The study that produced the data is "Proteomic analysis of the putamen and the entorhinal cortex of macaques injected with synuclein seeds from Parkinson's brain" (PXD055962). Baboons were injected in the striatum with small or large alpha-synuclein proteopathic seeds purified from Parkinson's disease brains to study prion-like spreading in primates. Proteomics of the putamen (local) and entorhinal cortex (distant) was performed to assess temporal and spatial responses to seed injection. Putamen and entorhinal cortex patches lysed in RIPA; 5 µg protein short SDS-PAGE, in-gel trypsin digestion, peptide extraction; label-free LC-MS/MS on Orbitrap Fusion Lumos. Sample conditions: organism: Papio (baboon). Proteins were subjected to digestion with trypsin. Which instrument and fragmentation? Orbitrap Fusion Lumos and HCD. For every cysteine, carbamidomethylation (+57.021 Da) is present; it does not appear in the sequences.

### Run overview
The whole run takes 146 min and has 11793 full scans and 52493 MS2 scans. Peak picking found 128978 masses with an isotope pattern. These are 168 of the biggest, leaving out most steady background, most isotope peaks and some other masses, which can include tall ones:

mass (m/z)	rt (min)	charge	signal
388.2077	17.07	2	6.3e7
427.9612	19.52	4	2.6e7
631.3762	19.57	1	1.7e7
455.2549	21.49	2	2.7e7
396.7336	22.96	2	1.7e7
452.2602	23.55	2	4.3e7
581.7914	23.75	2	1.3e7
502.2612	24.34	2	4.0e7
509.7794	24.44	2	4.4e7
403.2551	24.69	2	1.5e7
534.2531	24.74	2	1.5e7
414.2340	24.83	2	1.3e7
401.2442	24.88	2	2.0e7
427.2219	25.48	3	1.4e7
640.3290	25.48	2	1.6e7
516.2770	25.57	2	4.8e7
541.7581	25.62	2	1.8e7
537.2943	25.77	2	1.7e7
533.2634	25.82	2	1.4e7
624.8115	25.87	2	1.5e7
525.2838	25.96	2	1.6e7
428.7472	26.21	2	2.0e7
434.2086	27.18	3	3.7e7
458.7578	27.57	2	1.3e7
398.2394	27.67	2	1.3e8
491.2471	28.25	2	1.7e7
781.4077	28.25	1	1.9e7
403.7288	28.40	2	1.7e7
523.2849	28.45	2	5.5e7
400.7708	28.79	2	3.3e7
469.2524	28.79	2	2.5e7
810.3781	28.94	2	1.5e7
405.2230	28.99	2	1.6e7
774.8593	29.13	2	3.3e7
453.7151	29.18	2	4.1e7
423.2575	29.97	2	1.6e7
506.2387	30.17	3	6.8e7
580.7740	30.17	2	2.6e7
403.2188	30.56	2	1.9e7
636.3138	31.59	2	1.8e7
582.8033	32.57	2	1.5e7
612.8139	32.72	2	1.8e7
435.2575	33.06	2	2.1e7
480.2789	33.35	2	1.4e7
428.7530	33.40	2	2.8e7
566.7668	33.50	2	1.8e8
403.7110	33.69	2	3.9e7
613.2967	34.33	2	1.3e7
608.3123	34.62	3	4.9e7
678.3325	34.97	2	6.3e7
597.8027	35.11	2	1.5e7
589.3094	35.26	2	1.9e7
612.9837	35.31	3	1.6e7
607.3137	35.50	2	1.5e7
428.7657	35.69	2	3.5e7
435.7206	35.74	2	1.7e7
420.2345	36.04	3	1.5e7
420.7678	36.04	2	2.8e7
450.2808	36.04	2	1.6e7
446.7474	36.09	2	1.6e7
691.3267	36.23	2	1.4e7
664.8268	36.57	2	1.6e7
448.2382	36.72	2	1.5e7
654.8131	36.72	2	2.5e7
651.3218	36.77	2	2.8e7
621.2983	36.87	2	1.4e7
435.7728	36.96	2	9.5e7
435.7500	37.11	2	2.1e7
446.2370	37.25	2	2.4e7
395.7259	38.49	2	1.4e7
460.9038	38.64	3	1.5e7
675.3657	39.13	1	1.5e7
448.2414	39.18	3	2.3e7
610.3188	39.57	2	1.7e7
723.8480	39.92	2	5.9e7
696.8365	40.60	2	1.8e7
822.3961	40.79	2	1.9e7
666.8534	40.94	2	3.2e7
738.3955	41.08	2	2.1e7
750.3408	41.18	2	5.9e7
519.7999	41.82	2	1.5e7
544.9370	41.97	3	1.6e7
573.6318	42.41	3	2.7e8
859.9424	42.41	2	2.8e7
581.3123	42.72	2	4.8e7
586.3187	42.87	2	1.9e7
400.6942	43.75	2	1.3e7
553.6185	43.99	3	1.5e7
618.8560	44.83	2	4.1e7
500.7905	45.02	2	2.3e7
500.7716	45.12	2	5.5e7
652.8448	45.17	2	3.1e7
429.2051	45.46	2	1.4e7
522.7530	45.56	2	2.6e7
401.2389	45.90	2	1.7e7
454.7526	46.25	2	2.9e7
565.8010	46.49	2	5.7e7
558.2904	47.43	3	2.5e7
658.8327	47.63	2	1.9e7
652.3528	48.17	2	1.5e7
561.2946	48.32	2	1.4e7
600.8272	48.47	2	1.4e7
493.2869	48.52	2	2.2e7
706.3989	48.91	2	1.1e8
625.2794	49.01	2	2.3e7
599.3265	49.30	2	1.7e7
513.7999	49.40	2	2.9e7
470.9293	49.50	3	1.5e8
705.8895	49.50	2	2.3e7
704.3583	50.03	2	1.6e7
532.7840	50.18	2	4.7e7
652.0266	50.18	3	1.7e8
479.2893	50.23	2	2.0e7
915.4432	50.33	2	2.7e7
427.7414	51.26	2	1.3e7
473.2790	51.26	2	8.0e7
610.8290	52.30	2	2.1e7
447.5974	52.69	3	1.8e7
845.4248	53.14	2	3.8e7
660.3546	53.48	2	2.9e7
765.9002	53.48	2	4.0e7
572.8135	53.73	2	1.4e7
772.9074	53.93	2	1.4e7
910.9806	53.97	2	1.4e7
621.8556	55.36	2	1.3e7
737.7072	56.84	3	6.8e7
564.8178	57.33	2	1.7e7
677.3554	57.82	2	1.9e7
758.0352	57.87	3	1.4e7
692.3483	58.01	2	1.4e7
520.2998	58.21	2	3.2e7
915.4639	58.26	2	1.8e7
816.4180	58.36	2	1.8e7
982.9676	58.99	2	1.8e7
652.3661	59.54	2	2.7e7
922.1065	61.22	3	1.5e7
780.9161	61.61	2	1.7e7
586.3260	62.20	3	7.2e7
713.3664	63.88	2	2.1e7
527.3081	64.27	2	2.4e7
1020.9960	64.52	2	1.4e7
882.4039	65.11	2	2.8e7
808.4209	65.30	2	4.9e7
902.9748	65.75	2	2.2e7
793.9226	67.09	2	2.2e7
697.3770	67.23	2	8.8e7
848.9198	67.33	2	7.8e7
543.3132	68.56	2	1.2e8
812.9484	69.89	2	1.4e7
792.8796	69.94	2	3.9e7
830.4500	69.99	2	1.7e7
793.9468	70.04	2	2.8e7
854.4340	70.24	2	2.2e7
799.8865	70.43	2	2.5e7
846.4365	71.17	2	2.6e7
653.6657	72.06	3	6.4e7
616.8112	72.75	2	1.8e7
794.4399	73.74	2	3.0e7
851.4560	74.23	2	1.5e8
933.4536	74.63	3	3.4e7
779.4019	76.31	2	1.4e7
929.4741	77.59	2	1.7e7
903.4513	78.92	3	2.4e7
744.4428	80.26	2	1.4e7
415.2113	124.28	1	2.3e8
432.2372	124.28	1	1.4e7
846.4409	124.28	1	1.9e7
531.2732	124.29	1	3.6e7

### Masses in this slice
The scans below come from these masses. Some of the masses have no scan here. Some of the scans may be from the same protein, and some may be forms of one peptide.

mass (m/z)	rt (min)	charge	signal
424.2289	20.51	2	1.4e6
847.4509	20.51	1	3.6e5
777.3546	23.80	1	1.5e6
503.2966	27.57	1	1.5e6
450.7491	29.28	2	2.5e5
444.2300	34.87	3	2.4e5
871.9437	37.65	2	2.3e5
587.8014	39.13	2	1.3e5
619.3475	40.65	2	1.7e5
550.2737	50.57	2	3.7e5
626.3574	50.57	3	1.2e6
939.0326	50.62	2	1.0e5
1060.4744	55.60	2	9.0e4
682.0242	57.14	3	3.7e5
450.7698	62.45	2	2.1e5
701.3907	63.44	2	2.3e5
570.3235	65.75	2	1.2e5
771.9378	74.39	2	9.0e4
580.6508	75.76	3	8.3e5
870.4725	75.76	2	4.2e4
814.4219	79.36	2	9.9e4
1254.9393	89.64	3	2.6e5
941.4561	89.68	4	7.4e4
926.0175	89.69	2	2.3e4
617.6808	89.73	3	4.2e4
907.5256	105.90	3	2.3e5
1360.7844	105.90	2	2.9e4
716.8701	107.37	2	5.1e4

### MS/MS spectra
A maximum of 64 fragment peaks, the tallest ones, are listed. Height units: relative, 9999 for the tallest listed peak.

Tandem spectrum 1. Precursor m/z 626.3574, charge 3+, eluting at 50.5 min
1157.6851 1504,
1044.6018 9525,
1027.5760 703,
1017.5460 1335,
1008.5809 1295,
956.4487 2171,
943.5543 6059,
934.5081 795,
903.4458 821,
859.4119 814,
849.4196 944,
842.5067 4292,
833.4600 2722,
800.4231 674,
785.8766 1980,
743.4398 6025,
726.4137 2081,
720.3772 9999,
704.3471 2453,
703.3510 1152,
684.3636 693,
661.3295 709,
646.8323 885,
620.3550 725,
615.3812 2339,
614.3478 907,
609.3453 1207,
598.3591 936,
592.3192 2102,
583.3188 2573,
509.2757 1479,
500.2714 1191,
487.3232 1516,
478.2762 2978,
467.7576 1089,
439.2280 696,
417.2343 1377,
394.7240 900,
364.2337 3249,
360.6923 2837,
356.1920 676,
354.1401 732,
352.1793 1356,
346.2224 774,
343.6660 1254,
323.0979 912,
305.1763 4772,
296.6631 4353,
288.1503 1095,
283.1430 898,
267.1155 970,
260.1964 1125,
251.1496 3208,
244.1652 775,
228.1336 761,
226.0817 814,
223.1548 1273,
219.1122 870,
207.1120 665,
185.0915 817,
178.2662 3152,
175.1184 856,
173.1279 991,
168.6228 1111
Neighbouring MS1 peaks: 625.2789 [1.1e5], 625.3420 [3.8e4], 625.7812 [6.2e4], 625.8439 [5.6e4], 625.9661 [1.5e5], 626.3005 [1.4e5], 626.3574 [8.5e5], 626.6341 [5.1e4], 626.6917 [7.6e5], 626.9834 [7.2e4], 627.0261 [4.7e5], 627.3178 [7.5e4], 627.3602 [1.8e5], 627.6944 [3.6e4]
What each peak is:
ion	m/z
y2	260.1964
y4	487.3232
y4++	244.1652
y5	615.3812
y6	743.4398
y7	842.5067
y8	943.5543
y9	1044.6018
y10	1157.6851
b2	251.1496
b3	364.2337
b4	478.2762
b5	592.3192
b5++	296.6631
b6	720.3772
b6++	360.6923
b7	833.4600
b7++	417.2343
b8	934.5081
b8++	467.7576
y5-NH3	598.3591
y6-NH3	726.4137
y9-NH3	1027.5760
b3-H2O	346.2224
b5-NH3++	288.1503
b6-NH3	703.3510
b6-NH3++	352.1793
b9-H2O	1017.5460
b9-H2O++	509.2757
a2	223.1548
prec-H2O+++	620.3550
IN internal	228.1336
NQL internal	356.1920
Ranked matches:
1. HLINNQLTTVQQNLIK [99%]
Source protein: ATP synthase subunit a (ATP6, K9MVJ5, Papio anubis)

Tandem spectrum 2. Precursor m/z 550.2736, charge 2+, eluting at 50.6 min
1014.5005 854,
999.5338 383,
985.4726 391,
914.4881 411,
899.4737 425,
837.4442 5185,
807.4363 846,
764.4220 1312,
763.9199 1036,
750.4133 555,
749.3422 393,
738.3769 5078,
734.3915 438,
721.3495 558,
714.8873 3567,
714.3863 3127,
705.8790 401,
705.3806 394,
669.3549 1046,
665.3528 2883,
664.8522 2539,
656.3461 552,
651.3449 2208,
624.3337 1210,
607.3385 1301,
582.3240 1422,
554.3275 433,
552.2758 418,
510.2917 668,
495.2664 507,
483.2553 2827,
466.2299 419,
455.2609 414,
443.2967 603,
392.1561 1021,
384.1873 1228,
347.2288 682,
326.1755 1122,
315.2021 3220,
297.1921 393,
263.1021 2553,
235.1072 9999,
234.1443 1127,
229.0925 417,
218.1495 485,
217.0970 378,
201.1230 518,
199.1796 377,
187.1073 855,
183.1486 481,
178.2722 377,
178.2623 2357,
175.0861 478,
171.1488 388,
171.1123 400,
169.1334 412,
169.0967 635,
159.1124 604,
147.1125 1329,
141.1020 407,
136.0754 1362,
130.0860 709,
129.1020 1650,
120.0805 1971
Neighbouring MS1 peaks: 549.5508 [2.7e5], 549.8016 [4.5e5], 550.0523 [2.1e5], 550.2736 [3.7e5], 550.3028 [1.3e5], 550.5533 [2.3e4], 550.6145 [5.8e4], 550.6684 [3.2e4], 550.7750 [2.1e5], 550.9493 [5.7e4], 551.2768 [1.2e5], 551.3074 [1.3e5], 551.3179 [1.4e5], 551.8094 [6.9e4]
What each peak is:
ion	m/z
y1	147.1125
y2	234.1443
y3	347.2288
y4	510.2917
y5	624.3337
y6	738.3769
y7	837.4442
b2	263.1021
y1-H2O	129.1020
y1-NH3	130.0860
y6-NH3	721.3495
a2	235.1072
NNY internal	392.1561
imm. F	120.0805
imm. Y	136.0754
Ranked matches:
1. DFVNNYLSK [99%]
Source protein: AFG3 like matrix AAA peptidase subunit 2 (AFG3L2, A0A096MU14, Papio anubis)

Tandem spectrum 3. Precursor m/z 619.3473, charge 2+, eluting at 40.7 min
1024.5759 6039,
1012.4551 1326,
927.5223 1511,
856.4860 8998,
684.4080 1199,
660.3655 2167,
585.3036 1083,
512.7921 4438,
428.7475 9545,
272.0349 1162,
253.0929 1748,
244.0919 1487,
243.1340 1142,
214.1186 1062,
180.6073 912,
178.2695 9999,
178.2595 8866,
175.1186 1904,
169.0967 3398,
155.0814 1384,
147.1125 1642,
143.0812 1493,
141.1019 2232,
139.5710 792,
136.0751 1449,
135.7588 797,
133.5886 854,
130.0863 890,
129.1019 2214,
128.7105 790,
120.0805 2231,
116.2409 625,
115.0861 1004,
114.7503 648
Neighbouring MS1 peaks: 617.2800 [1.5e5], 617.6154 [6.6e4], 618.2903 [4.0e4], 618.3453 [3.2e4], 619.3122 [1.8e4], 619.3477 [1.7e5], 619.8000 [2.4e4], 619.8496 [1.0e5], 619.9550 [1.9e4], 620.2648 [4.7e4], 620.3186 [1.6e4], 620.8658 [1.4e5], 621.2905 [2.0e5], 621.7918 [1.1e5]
What each peak is:
ion	m/z
y1	175.1186
y6	660.3655
y8	856.4860
y8++	428.7475
y9	927.5223
y10	1024.5759
y10++	512.7921
b2	143.0812
b3	214.1186
a2	115.0861
AP-CO internal	141.1019
AP internal	169.0967
Ranked matches:
1. AAAPAPVVEAVSR [99%]
Source protein: Calpastatin (A0A096MLW8, Papio anubis)

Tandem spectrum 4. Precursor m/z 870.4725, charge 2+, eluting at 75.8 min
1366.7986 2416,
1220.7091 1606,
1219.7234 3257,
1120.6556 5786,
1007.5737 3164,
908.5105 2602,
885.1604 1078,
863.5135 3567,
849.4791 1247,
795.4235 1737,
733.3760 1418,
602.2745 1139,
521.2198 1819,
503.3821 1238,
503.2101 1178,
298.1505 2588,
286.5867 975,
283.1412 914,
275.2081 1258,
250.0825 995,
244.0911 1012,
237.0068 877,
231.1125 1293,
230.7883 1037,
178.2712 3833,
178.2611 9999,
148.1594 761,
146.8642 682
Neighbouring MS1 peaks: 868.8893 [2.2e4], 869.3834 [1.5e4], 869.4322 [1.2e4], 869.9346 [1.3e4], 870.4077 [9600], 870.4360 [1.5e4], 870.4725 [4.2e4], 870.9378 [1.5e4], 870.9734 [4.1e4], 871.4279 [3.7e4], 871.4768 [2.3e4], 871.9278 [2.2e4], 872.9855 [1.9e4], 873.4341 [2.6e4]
What each peak is:
ion	m/z
y2	275.2081
y6	795.4235
y7	908.5105
y8	1007.5737
y9	1120.6556
y10	1219.7234
y11	1366.7986
b6	521.2198
b8	733.3760
b6-H2O	503.2101
b7-H2O	602.2745
Ranked matches:
1. GMGGAFVLVLYDELKK [45%]
2. GMGGAFVLVLYDEIKK [45%]
The sequence fits with Ile and with Leu.
Source protein: ADP/ATP translocase (A0A096MZH6, Papio anubis)

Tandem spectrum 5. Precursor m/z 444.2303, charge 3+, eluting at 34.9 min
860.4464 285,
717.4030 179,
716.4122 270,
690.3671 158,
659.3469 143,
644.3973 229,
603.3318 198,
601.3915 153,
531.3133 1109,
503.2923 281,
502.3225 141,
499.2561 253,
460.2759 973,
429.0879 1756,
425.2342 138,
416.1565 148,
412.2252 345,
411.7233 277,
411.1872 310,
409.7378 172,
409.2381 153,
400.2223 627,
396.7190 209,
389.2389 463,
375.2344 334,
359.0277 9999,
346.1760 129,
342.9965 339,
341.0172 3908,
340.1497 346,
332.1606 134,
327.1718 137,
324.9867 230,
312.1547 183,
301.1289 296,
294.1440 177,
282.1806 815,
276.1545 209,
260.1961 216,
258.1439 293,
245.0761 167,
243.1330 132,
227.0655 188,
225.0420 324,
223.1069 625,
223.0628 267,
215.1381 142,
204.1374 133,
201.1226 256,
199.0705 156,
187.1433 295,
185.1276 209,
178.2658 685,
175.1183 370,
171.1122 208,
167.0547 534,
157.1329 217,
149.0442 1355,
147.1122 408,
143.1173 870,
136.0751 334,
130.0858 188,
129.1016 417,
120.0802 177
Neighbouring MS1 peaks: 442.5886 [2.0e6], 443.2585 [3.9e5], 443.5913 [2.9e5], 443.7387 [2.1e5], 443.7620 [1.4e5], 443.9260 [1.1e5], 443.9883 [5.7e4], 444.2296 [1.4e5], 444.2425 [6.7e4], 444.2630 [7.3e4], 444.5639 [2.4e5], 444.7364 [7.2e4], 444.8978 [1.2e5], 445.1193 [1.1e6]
What each peak is:
ion	m/z
y1	175.1183
y3	375.2344
y4	503.2923
y7	860.4464
y8++	499.2561
b2	171.1122
a2	143.1173
imm. Y	136.0751
Ranked matches:
1. AVYHDLEQSIR [90%]
Source protein: Protein kinase C and casein kinase substrate in neurons 2 (PACSIN2, A0A096NKG3, Papio anubis)

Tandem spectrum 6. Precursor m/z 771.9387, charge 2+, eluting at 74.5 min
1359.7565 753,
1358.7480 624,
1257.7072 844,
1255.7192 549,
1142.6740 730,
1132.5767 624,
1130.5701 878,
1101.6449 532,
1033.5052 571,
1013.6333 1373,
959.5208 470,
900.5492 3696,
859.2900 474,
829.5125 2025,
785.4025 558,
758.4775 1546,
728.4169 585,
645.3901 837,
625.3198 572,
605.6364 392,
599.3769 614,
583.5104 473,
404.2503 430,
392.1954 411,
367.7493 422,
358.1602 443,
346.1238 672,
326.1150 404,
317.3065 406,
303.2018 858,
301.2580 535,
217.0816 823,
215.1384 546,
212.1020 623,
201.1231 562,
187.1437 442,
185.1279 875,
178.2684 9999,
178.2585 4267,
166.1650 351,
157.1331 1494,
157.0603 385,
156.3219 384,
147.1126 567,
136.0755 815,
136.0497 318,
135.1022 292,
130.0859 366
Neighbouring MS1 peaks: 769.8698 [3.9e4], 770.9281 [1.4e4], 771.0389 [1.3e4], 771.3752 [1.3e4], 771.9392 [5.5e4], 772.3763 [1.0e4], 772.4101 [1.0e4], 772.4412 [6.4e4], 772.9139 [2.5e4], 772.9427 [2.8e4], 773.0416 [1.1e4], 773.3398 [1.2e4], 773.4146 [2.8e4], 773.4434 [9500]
What each peak is:
ion	m/z
y1	147.1126
y3	303.2018
y4	404.2503
y6	645.3901
y7	758.4775
y8	829.5125
y9	900.5492
y10	1013.6333
y11	1142.6740
y12	1257.7072
y13	1358.7480
b2	185.1279
b8	785.4025
y1-NH3	130.0859
b6-H2O	625.3198
a2	157.1331
TDE internal	346.1238
DEL internal	358.1602
y13 isotope	1359.7565
Ranked matches:
1. ALTDELAALQITGVK [99%]
Source protein: Estradiol 17-beta-dehydrogenase 11 (HSD17B11, A0A096NDG2, Papio anubis)

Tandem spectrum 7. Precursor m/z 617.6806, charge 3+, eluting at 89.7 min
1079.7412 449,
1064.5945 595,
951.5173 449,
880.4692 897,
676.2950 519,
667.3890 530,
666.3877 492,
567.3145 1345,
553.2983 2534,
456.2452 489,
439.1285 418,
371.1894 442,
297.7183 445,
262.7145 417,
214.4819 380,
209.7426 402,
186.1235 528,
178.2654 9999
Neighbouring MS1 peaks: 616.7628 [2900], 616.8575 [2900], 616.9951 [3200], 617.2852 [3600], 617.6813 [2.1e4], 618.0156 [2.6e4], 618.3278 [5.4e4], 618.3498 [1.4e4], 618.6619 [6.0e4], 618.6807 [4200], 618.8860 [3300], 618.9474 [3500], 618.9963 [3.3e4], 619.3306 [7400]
What each peak is:
ion	m/z
y4	456.2452
y5	553.2983
y6	666.3877
b3	371.1894
Ranked matches:
1. LEQLVSILMASIPPPDK [90%]
Source protein: Purine nucleoside phosphorylase (PNP, A0A096NNL8, Papio anubis)

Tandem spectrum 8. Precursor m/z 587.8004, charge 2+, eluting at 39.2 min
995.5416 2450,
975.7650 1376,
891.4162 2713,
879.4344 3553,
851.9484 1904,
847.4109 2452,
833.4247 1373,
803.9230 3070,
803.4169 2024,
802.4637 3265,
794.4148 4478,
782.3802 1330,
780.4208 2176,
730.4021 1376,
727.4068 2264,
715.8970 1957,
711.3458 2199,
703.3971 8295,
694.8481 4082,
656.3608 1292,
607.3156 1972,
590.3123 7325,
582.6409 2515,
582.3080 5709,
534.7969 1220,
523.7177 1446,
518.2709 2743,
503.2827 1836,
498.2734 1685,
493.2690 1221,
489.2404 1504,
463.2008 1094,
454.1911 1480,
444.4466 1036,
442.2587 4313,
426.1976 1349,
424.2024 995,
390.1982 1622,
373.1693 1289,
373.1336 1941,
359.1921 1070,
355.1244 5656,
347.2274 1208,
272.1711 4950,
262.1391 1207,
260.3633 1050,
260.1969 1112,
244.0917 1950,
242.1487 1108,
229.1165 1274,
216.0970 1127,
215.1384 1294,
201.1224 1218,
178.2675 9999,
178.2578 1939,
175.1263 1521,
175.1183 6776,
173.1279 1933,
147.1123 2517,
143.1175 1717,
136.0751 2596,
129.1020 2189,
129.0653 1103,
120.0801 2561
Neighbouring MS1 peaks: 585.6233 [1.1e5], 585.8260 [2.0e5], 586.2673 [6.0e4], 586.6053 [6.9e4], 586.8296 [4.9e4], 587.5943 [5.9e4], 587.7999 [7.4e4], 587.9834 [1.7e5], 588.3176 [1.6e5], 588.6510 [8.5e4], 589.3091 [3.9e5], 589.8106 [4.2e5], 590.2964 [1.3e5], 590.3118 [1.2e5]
What each peak is:
ion	m/z
y1	147.1123
y2	262.1391
y3	390.1982
y4	503.2827
y5	590.3123
y6	703.3971
y7	802.4637
b3	373.1336
y1-H2O	129.1020
y3-NH3	373.1693
b3-H2O	355.1244
b4-H2O	454.1911
Ranked matches:
1. EDQVLSLQDK [99%]
Source protein: Probable proline--tRNA ligase, mitochondrial (PARS2, A0A8I5NAP1, Papio anubis)

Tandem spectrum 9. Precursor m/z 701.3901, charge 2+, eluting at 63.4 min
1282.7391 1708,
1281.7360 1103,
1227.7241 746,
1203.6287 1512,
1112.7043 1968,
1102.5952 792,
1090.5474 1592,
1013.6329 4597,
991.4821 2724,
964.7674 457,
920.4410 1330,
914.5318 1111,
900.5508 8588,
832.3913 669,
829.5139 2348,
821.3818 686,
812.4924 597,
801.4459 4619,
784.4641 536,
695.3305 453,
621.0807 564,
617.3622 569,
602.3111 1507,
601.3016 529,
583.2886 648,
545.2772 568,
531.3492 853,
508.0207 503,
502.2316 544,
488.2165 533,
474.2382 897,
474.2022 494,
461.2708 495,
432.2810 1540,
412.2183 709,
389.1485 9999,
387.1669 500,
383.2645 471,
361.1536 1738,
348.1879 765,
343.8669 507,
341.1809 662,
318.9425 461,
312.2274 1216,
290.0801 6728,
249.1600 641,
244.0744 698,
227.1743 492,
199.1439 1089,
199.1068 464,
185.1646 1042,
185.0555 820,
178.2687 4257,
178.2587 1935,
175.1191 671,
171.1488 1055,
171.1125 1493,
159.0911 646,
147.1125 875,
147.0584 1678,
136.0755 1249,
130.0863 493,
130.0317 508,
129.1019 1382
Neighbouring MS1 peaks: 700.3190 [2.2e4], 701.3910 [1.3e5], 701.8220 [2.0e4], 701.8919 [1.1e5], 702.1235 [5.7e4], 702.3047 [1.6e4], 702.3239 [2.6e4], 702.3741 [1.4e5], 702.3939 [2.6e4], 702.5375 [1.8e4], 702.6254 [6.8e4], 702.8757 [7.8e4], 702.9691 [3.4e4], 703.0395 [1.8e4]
What each peak is:
ion	m/z
y1	175.1191
y6	821.3818
y7	920.4410
y8	991.4821
y9	1090.5474
y10	1203.6287
y10++	602.3111
b2	199.1439
b3	312.2274
a2	171.1488
imm. W	159.0911
Ranked matches:
1. VVLVAVETWTER [90%]
Source protein: ADAM metallopeptidase domain 23 (ADAM23, A0A2I3N9Z0, Papio anubis)

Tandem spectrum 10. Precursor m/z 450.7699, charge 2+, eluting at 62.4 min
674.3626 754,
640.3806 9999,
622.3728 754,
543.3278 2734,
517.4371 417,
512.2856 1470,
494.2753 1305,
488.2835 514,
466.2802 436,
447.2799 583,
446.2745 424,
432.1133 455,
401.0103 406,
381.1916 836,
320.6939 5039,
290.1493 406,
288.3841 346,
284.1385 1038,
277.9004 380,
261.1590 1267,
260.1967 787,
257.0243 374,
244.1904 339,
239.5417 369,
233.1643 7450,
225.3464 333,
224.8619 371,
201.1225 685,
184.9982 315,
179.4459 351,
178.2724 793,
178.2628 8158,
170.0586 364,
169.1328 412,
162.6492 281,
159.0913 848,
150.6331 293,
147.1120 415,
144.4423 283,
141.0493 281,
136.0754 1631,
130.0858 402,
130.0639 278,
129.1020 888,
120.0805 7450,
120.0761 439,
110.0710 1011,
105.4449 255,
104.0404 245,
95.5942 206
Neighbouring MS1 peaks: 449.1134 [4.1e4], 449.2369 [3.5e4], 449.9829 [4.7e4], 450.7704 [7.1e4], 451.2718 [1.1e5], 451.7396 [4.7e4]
What each peak is:
ion	m/z
y1	147.1120
y2	260.1967
y3	446.2745
y4	543.3278
y5	640.3806
y5++	320.6939
b2	261.1590
y1-H2O	129.1020
y1-NH3	130.0858
a2	233.1643
PW internal	284.1385
PPW internal	381.1916
LPPW internal	494.2753
imm. F	120.0805
imm. W	159.0913
Ranked matches:
1. FLPPWLK [98%]
Source protein: Erythrocyte membrane protein band 4.1 like 2 (EPB41L2, A0A096P067, Papio anubis)

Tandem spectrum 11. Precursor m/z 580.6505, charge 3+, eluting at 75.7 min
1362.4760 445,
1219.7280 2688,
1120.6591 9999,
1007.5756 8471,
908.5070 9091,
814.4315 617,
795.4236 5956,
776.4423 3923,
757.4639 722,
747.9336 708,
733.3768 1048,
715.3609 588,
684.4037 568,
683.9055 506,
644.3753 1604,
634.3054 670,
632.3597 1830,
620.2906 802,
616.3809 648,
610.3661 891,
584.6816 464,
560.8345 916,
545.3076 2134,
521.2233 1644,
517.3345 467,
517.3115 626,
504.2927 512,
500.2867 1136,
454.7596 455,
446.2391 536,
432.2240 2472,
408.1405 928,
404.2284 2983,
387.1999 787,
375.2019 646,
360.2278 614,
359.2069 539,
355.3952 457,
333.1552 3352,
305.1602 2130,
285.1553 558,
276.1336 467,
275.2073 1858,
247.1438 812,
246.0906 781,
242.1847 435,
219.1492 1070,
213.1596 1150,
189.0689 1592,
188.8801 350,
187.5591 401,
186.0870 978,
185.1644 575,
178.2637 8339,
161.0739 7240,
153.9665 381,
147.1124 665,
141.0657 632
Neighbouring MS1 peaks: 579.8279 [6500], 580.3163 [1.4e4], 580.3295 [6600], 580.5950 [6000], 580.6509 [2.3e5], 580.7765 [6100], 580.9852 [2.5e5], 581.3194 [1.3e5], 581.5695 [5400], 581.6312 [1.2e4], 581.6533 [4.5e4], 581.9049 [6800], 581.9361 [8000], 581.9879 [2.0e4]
What each peak is:
ion	m/z
y1	147.1124
y2	275.2073
y4	517.3345
y5	632.3597
y6	795.4236
y7	908.5070
y7++	454.7596
y8	1007.5756
y8++	504.2927
y9	1120.6591
y9++	560.8345
y10	1219.7280
y10++	610.3661
y11++	683.9055
y13++	747.9336
y14++	776.4423
b2	189.0689
b3	246.0906
b7	620.2906
b8	733.3768
b8-H2O	715.3609
b9-H2O	814.4315
a2	161.0739
VL-CO internal	185.1644
GGA internal	186.0870
VL internal	213.1596
FV-CO internal	219.1492
LK internal	242.1847
FV internal	247.1438
GAF internal	276.1336
GGAF internal	333.1552
FVL internal	360.2278
GAFV internal	375.2019
YDE internal	408.1405
LYDE internal	521.2233
y11++ isotope	684.4037
Ranked matches:
1. GMGGAFVLVLYDELKK [50%]
2. GMGGAFVLVLYDEIKK [50%]
The sequence fits with Ile and with Leu.
Source protein: ADP/ATP translocase (A0A096MZH6, Papio anubis)

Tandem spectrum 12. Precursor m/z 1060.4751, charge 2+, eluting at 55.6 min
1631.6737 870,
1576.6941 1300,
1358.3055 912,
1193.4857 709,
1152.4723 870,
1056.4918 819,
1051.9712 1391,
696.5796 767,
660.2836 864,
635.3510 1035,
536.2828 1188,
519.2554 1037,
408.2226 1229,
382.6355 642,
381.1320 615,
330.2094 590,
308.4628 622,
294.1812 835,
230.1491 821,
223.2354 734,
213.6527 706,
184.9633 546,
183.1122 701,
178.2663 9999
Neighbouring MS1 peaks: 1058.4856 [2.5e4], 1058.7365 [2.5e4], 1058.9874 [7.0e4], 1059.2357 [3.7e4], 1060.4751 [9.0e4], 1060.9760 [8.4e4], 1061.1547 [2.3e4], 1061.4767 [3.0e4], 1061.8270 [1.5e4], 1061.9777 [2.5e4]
What each peak is:
ion	m/z
y2	294.1812
y3	408.2226
y4	536.2828
y5	635.3510
y8	1056.4918
b6	660.2836
b10	1193.4857
y4-NH3	519.2554
prec-NH3++	1051.9712
Ranked matches:
1. ADETKDEQFEEYVQNFK [90%]
Source protein: Amphiphysin (AMPH, A0A8I5NPU8, Papio anubis)

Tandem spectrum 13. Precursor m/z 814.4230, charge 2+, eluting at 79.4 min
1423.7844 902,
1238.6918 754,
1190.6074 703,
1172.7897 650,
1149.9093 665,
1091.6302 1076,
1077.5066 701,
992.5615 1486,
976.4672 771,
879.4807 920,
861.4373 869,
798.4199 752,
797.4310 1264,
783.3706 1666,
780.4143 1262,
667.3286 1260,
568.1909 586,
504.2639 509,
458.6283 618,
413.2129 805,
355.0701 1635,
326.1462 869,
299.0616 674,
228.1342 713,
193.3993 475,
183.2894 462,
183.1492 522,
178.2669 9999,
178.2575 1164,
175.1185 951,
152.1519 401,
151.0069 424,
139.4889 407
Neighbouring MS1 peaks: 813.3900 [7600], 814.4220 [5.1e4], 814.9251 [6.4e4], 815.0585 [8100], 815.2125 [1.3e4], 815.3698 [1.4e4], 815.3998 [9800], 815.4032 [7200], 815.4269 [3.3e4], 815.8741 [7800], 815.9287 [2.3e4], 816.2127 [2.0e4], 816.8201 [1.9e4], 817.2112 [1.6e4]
What each peak is:
ion	m/z
y4	504.2639
y5	667.3286
y6	780.4143
y7	879.4807
y8	992.5615
y9	1091.6302
y10	1238.6918
y13	1423.7844
b5-CH4SO	326.1462
Ranked matches:
1. GM[Oxidation]GGAFVLVLYDELK [50%]
2. GM[Oxidation]GGAFVLVLYDEIK [50%]
The sequence fits with Ile and with Leu.
Source protein: ADP/ATP translocase (A0A096MZH6, Papio anubis)

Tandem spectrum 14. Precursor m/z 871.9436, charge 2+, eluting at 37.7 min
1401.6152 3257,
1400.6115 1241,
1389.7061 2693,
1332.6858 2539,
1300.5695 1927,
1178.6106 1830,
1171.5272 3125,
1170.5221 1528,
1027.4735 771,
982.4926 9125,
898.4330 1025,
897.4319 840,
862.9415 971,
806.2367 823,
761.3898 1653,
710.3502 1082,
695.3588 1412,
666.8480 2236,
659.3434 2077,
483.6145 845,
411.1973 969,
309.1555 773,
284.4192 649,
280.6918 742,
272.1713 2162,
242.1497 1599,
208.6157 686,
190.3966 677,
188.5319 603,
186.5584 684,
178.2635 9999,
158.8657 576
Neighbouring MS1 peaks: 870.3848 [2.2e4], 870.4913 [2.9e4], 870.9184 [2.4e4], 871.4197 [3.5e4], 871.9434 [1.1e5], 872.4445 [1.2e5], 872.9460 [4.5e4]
What each peak is:
ion	m/z
y2	272.1713
y10	982.4926
y12	1178.6106
y14	1332.6858
y14++	666.8480
y15	1389.7061
y15++	695.3588
b6	411.1973
b10	761.3898
y7-NH3	710.3502
prec-H2O++	862.9415
GPGP internal	309.1555
Ranked matches:
1. GPAGAGPGPVPGTGTAPEPR [90%]
Source protein: DLG associated protein 3 (DLGAP3, A0A2I3MCK6, Papio anubis)
Likely interfering peptide: GAIVTEGSETSTEGFQK (2+, m/z 870.92): b3 242.1497, y8 897.4319, y11 1170.5221, y13 1400.6115

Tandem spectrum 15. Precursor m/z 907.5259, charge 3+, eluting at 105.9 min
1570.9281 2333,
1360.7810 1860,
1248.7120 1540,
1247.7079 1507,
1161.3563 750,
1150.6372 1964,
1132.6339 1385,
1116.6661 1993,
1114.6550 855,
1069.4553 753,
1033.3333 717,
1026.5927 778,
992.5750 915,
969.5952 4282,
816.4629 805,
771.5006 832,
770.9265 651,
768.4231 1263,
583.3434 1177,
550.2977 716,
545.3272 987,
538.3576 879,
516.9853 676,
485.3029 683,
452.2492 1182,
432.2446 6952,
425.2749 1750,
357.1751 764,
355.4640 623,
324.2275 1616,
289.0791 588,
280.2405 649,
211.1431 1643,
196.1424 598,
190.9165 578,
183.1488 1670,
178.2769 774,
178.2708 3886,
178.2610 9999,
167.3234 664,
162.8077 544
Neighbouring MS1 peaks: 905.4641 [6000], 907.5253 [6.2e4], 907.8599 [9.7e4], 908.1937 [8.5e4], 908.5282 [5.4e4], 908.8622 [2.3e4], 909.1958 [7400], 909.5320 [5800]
What each peak is:
ion	m/z
y4	432.2446
y5	545.3272
y7	771.5006
y9	969.5952
y9++	485.3029
y10	1116.6661
y14	1570.9281
b4	357.1751
b6	583.3434
b8	768.4231
b12	1150.6372
b13	1247.7079
b14	1360.7810
b5-H2O	452.2492
b12-H2O	1132.6339
IP-CO internal	183.1488
IP internal	211.1431
IPI internal	324.2275
PTIL internal	425.2749
PTLLI internal	538.3576
b13 isotope	1248.7120
Ranked matches:
1. SAPTILGQPATIPIIMFPTLLIPTSK [90%]
Source protein: ATP synthase subunit a (ATP6, K9MVJ5, Papio anubis)

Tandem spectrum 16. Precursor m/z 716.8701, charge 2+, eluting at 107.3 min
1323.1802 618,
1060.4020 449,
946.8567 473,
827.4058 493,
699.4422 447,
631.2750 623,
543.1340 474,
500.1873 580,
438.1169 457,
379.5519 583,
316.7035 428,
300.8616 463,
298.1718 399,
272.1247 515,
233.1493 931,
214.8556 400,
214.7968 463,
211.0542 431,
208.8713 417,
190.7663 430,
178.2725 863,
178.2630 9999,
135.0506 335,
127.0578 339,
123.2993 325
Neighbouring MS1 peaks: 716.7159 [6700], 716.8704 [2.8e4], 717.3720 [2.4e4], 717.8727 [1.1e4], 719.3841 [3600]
What each peak is:
ion	m/z
y2	233.1493
b3	272.1247
b6	631.2750
b5-H2O	500.1873
b8-H2O	827.4058
Ranked matches:
1. DGVMDLLTQVQTI [90%]
Source protein: Probable proline--tRNA ligase, mitochondrial (PARS2, A0A8I5NAP1, Papio anubis)

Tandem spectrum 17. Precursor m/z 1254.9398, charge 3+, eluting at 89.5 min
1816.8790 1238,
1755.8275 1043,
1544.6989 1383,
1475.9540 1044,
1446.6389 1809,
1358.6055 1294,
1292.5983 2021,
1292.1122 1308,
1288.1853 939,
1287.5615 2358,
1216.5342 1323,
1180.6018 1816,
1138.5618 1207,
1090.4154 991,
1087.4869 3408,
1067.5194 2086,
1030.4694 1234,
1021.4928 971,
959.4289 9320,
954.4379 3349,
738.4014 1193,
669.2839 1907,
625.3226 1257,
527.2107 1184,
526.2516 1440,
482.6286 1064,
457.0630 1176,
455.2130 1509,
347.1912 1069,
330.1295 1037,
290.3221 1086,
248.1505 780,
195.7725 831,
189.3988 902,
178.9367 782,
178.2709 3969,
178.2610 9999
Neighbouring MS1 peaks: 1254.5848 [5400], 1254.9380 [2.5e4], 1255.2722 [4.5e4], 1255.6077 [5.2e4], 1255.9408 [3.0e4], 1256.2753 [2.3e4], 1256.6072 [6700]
What each peak is:
ion	m/z
y3	347.1912
y9	959.4289
y10	1030.4694
y11	1087.4869
y12	1216.5342
y13	1287.5615
y14	1358.6055
y16	1544.6989
y28++	1292.1122
b3	330.1295
b5	526.2516
b9	954.4379
b10	1067.5194
b11	1180.6018
EEPV internal	455.2130
PGADAD internal	527.2107
Ranked matches:
1. AEEPVEEAVIIPGADADAAVGTLVSAAEGAPGEEAEAEK [90%]
Source protein: Amphiphysin (AMPH, A0A8I5NPU8, Papio anubis)

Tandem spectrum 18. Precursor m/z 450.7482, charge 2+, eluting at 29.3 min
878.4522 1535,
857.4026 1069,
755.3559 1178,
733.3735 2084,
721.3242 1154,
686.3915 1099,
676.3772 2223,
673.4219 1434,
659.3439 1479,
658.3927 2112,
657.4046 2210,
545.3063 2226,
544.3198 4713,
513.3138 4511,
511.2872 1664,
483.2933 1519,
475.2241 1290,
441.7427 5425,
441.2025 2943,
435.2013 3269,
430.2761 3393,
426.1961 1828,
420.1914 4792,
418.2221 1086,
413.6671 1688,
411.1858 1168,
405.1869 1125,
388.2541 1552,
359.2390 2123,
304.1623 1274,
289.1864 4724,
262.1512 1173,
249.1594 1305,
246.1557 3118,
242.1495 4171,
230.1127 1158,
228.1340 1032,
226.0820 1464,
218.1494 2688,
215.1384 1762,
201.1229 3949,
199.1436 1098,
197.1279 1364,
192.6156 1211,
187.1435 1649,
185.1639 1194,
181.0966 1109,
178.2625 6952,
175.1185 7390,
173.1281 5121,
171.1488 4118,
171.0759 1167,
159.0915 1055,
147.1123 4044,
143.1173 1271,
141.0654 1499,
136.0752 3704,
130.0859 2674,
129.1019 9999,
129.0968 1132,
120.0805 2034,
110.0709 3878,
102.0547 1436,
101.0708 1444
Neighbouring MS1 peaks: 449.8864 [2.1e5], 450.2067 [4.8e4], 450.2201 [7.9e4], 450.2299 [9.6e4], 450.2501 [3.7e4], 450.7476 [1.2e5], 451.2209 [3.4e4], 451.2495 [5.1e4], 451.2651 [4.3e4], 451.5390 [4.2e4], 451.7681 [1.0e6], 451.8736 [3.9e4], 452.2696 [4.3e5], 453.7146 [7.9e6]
What each peak is:
ion	m/z
y1	175.1185
y2	246.1557
y3	359.2390
y4	430.2761
y5	544.3198
y6	657.4046
b2-H2O	226.0820
a1	101.0708
prec-H2O++	441.7427
Ranked matches:
1. QDLNAIAR [99%]
Source protein: COP9 signalosome subunit 7A (COPS7A, A0A096N053, Papio anubis)

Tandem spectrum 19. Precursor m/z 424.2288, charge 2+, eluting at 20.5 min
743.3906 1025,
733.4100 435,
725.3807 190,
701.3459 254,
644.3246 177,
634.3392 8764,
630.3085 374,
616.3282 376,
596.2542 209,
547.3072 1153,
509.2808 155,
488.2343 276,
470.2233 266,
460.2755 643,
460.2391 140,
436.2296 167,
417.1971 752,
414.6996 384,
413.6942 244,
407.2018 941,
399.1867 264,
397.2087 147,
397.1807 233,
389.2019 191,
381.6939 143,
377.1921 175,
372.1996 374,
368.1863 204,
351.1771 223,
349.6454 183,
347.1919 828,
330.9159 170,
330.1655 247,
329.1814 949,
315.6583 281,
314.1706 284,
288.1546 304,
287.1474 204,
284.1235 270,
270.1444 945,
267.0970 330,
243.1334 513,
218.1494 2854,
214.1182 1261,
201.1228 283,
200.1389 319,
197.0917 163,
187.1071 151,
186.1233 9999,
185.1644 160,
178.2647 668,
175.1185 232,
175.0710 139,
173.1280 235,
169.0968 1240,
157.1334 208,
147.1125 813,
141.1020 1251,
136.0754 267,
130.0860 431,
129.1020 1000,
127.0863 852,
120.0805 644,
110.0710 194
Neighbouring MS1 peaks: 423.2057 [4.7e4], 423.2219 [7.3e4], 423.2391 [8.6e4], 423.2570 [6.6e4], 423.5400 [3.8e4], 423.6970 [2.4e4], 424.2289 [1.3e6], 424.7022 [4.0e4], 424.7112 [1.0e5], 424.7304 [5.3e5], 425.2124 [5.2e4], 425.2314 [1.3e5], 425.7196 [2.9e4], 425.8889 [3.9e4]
What each peak is:
ion	m/z
y1	147.1125
y2	218.1494
y3	347.1919
y4	460.2755
y5	547.3072
y6	634.3392
y7	733.4100
b2	214.1182
b6	630.3085
b7	701.3459
y1-H2O	129.1020
y1-NH3	130.0860
y2-H2O	200.1389
y2-NH3	201.1228
y3-H2O	329.1814
y3-NH3	330.1655
y6-H2O	616.3282
b2-NH3	197.0917
b3-NH3	284.1235
a2	186.1233
VS-H2O internal	169.0968
SS internal	175.0710
VS internal	187.1071
LE internal	243.1334
SSL-H2O internal	270.1444
SSL internal	288.1546
LEA internal	314.1706
SSLE internal	417.1971
Ranked matches:
1. NVSSLEAK [99%]
Source protein: Amphiphysin (AMPH, A0A8I5NPU8, Papio anubis)

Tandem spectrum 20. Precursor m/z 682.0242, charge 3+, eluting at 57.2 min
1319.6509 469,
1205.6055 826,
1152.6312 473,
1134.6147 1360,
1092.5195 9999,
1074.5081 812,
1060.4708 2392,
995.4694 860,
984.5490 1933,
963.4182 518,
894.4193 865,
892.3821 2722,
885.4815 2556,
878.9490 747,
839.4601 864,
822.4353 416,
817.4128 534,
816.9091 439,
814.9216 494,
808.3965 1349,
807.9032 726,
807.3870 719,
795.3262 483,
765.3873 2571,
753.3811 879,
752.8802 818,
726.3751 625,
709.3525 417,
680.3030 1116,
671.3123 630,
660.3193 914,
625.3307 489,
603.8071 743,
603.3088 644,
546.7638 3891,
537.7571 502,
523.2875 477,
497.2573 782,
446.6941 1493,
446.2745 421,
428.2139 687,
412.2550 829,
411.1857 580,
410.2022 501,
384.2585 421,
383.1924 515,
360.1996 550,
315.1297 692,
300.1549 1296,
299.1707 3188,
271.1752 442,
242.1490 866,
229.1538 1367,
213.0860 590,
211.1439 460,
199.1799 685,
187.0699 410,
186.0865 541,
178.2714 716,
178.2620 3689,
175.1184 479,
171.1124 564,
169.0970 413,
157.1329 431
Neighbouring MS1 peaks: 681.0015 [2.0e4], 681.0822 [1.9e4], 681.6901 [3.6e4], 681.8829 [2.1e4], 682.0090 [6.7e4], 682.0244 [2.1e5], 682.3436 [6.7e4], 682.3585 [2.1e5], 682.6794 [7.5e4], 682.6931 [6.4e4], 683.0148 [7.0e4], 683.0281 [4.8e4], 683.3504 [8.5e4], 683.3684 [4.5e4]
What each peak is:
ion	m/z
y1	175.1184
y3	360.1996
y4	497.2573
y5	660.3193
y6	807.3870
y7	894.4193
y8	995.4694
y9	1092.5195
y9++	546.7638
y10	1205.6055
y10++	603.3088
y13++	752.8802
y14++	816.9091
b2	171.1124
b3	299.1707
b4	412.2550
b7	726.3751
b8	839.4601
y9-H2O	1074.5081
y9-H2O++	537.7571
y14-H2O++	807.9032
y14-NH3++	808.3965
b5-NH3	523.2875
b7-NH3	709.3525
b8-NH3	822.4353
a3	271.1752
a4	384.2585
GQ internal	186.0865
GE internal	187.0699
IP internal	211.1439
QL internal	242.1490
GEI internal	300.1549
QGE internal	315.1297
LQGE internal	428.2139
y10++ isotope	603.8071
y13++ isotope	753.3811
y14++ isotope	817.4128
Ranked matches:
1. IGQLQGEIIPTSFYHQGR [99%]
Source protein: ADAM metallopeptidase domain 23 (ADAM23, A0A2I3N9Z0, Papio anubis)
Likely interfering peptide: KGFIGPGIDVPAPDMSTGER (3+, m/z 682.01): b4 446.2745, y6 680.3030, y7 795.3262, b9 885.4815, y8 892.3821, y9 963.4182, b10 984.5490, y10 1060.4708, b12 1152.6312

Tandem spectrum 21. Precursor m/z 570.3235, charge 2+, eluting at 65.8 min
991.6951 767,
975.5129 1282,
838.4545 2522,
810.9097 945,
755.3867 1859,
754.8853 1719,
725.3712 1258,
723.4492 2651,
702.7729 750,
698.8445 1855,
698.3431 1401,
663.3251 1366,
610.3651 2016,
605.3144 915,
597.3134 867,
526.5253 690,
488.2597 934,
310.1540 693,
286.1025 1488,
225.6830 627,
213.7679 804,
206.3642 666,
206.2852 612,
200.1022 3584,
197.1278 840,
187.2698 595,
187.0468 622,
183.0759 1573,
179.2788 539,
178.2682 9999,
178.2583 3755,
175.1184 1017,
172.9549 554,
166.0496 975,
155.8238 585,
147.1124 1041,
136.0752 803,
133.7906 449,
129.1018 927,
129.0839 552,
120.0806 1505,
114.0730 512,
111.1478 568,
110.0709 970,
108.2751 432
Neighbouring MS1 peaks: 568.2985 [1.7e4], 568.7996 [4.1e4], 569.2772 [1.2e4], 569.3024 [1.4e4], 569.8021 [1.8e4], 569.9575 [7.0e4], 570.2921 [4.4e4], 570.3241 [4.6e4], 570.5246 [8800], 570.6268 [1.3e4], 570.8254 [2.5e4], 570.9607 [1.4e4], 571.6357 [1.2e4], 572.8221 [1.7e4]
What each peak is: nothing assigned
Ranked matches: unidentified

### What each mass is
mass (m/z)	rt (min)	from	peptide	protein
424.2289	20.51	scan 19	NVSSLEAK	AMPH
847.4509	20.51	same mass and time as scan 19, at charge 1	NVSSLEAK	AMPH
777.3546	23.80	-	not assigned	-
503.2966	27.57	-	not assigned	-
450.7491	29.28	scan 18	QDLNAIAR	COPS7A
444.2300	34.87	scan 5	AVYHDLEQSIR	PACSIN2
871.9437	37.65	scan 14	GPAGAGPGPVPGTGTAPEPR	DLGAP3
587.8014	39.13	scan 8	EDQVLSLQDK	PARS2
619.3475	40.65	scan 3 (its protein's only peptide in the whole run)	AAAPAPVVEAVSR	Calpastatin (A0A096MLW8) (rests on one peptide)
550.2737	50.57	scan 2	DFVNNYLSK	AFG3L2
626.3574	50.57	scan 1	HLINNQLTTVQQNLIK	ATP6
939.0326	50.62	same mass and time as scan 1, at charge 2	HLINNQLTTVQQNLIK	ATP6
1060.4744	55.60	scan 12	ADETKDEQFEEYVQNFK	AMPH
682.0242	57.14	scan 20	IGQLQGEIIPTSFYHQGR	ADAM23
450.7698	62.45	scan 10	FLPPWLK	EPB41L2
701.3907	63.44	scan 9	VVLVAVETWTER	ADAM23
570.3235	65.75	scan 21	not assigned	-
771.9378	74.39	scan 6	ALTDELAALQITGVK	HSD17B11
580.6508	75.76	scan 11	GMGGAFVLVLYDELKK (I or L uncertain)	ADP/ATP translocase (A0A096MZH6)
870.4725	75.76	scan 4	GMGGAFVLVLYDELKK (I or L uncertain)	ADP/ATP translocase (A0A096MZH6)
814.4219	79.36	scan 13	GM[Oxidation]GGAFVLVLYDELK (I or L uncertain)	ADP/ATP translocase (A0A096MZH6)
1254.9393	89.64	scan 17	AEEPVEEAVIIPGADADAAVGTLVSAAEGAPGEEAEAEK	AMPH
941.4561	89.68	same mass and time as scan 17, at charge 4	AEEPVEEAVIIPGADADAAVGTLVSAAEGAPGEEAEAEK	AMPH
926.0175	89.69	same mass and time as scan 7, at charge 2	LEQLVSILMASIPPPDK	PNP
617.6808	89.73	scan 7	LEQLVSILMASIPPPDK	PNP
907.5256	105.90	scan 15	SAPTILGQPATIPIIMFPTLLIPTSK	ATP6
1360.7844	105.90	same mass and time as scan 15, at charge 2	SAPTILGQPATIPIIMFPTLLIPTSK	ATP6
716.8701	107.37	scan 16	DGVMDLLTQVQTI	PARS2

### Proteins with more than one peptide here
- Scans 1 and 15: 2 peptides of ATP synthase subunit a (ATP6, K9MVJ5, Papio anubis). These scans cover residues 10-51 of its 226 residues.
- Scans 4, 11 and 13: 2 peptides of ADP/ATP translocase (A0A096MZH6, Papio anubis). These scans cover residues 281-296 of its 298 residues.
- Scans 8 and 16: 2 peptides of Probable proline--tRNA ligase, mitochondrial (PARS2, A0A8I5NAP1, Papio anubis). These scans cover residues 76-85 and 486-498 of its 498 residues.
- Scans 9 and 20: 2 peptides of ADAM metallopeptidase domain 23 (ADAM23, A0A2I3N9Z0, Papio anubis). These scans cover residues 345-356 and 671-688 of its 852 residues.
- Scans 12, 17 and 19: 3 peptides of Amphiphysin (AMPH, A0A8I5NPU8, Papio anubis). These scans cover residues 31-47, 208-215 and 632-670 of its 868 residues.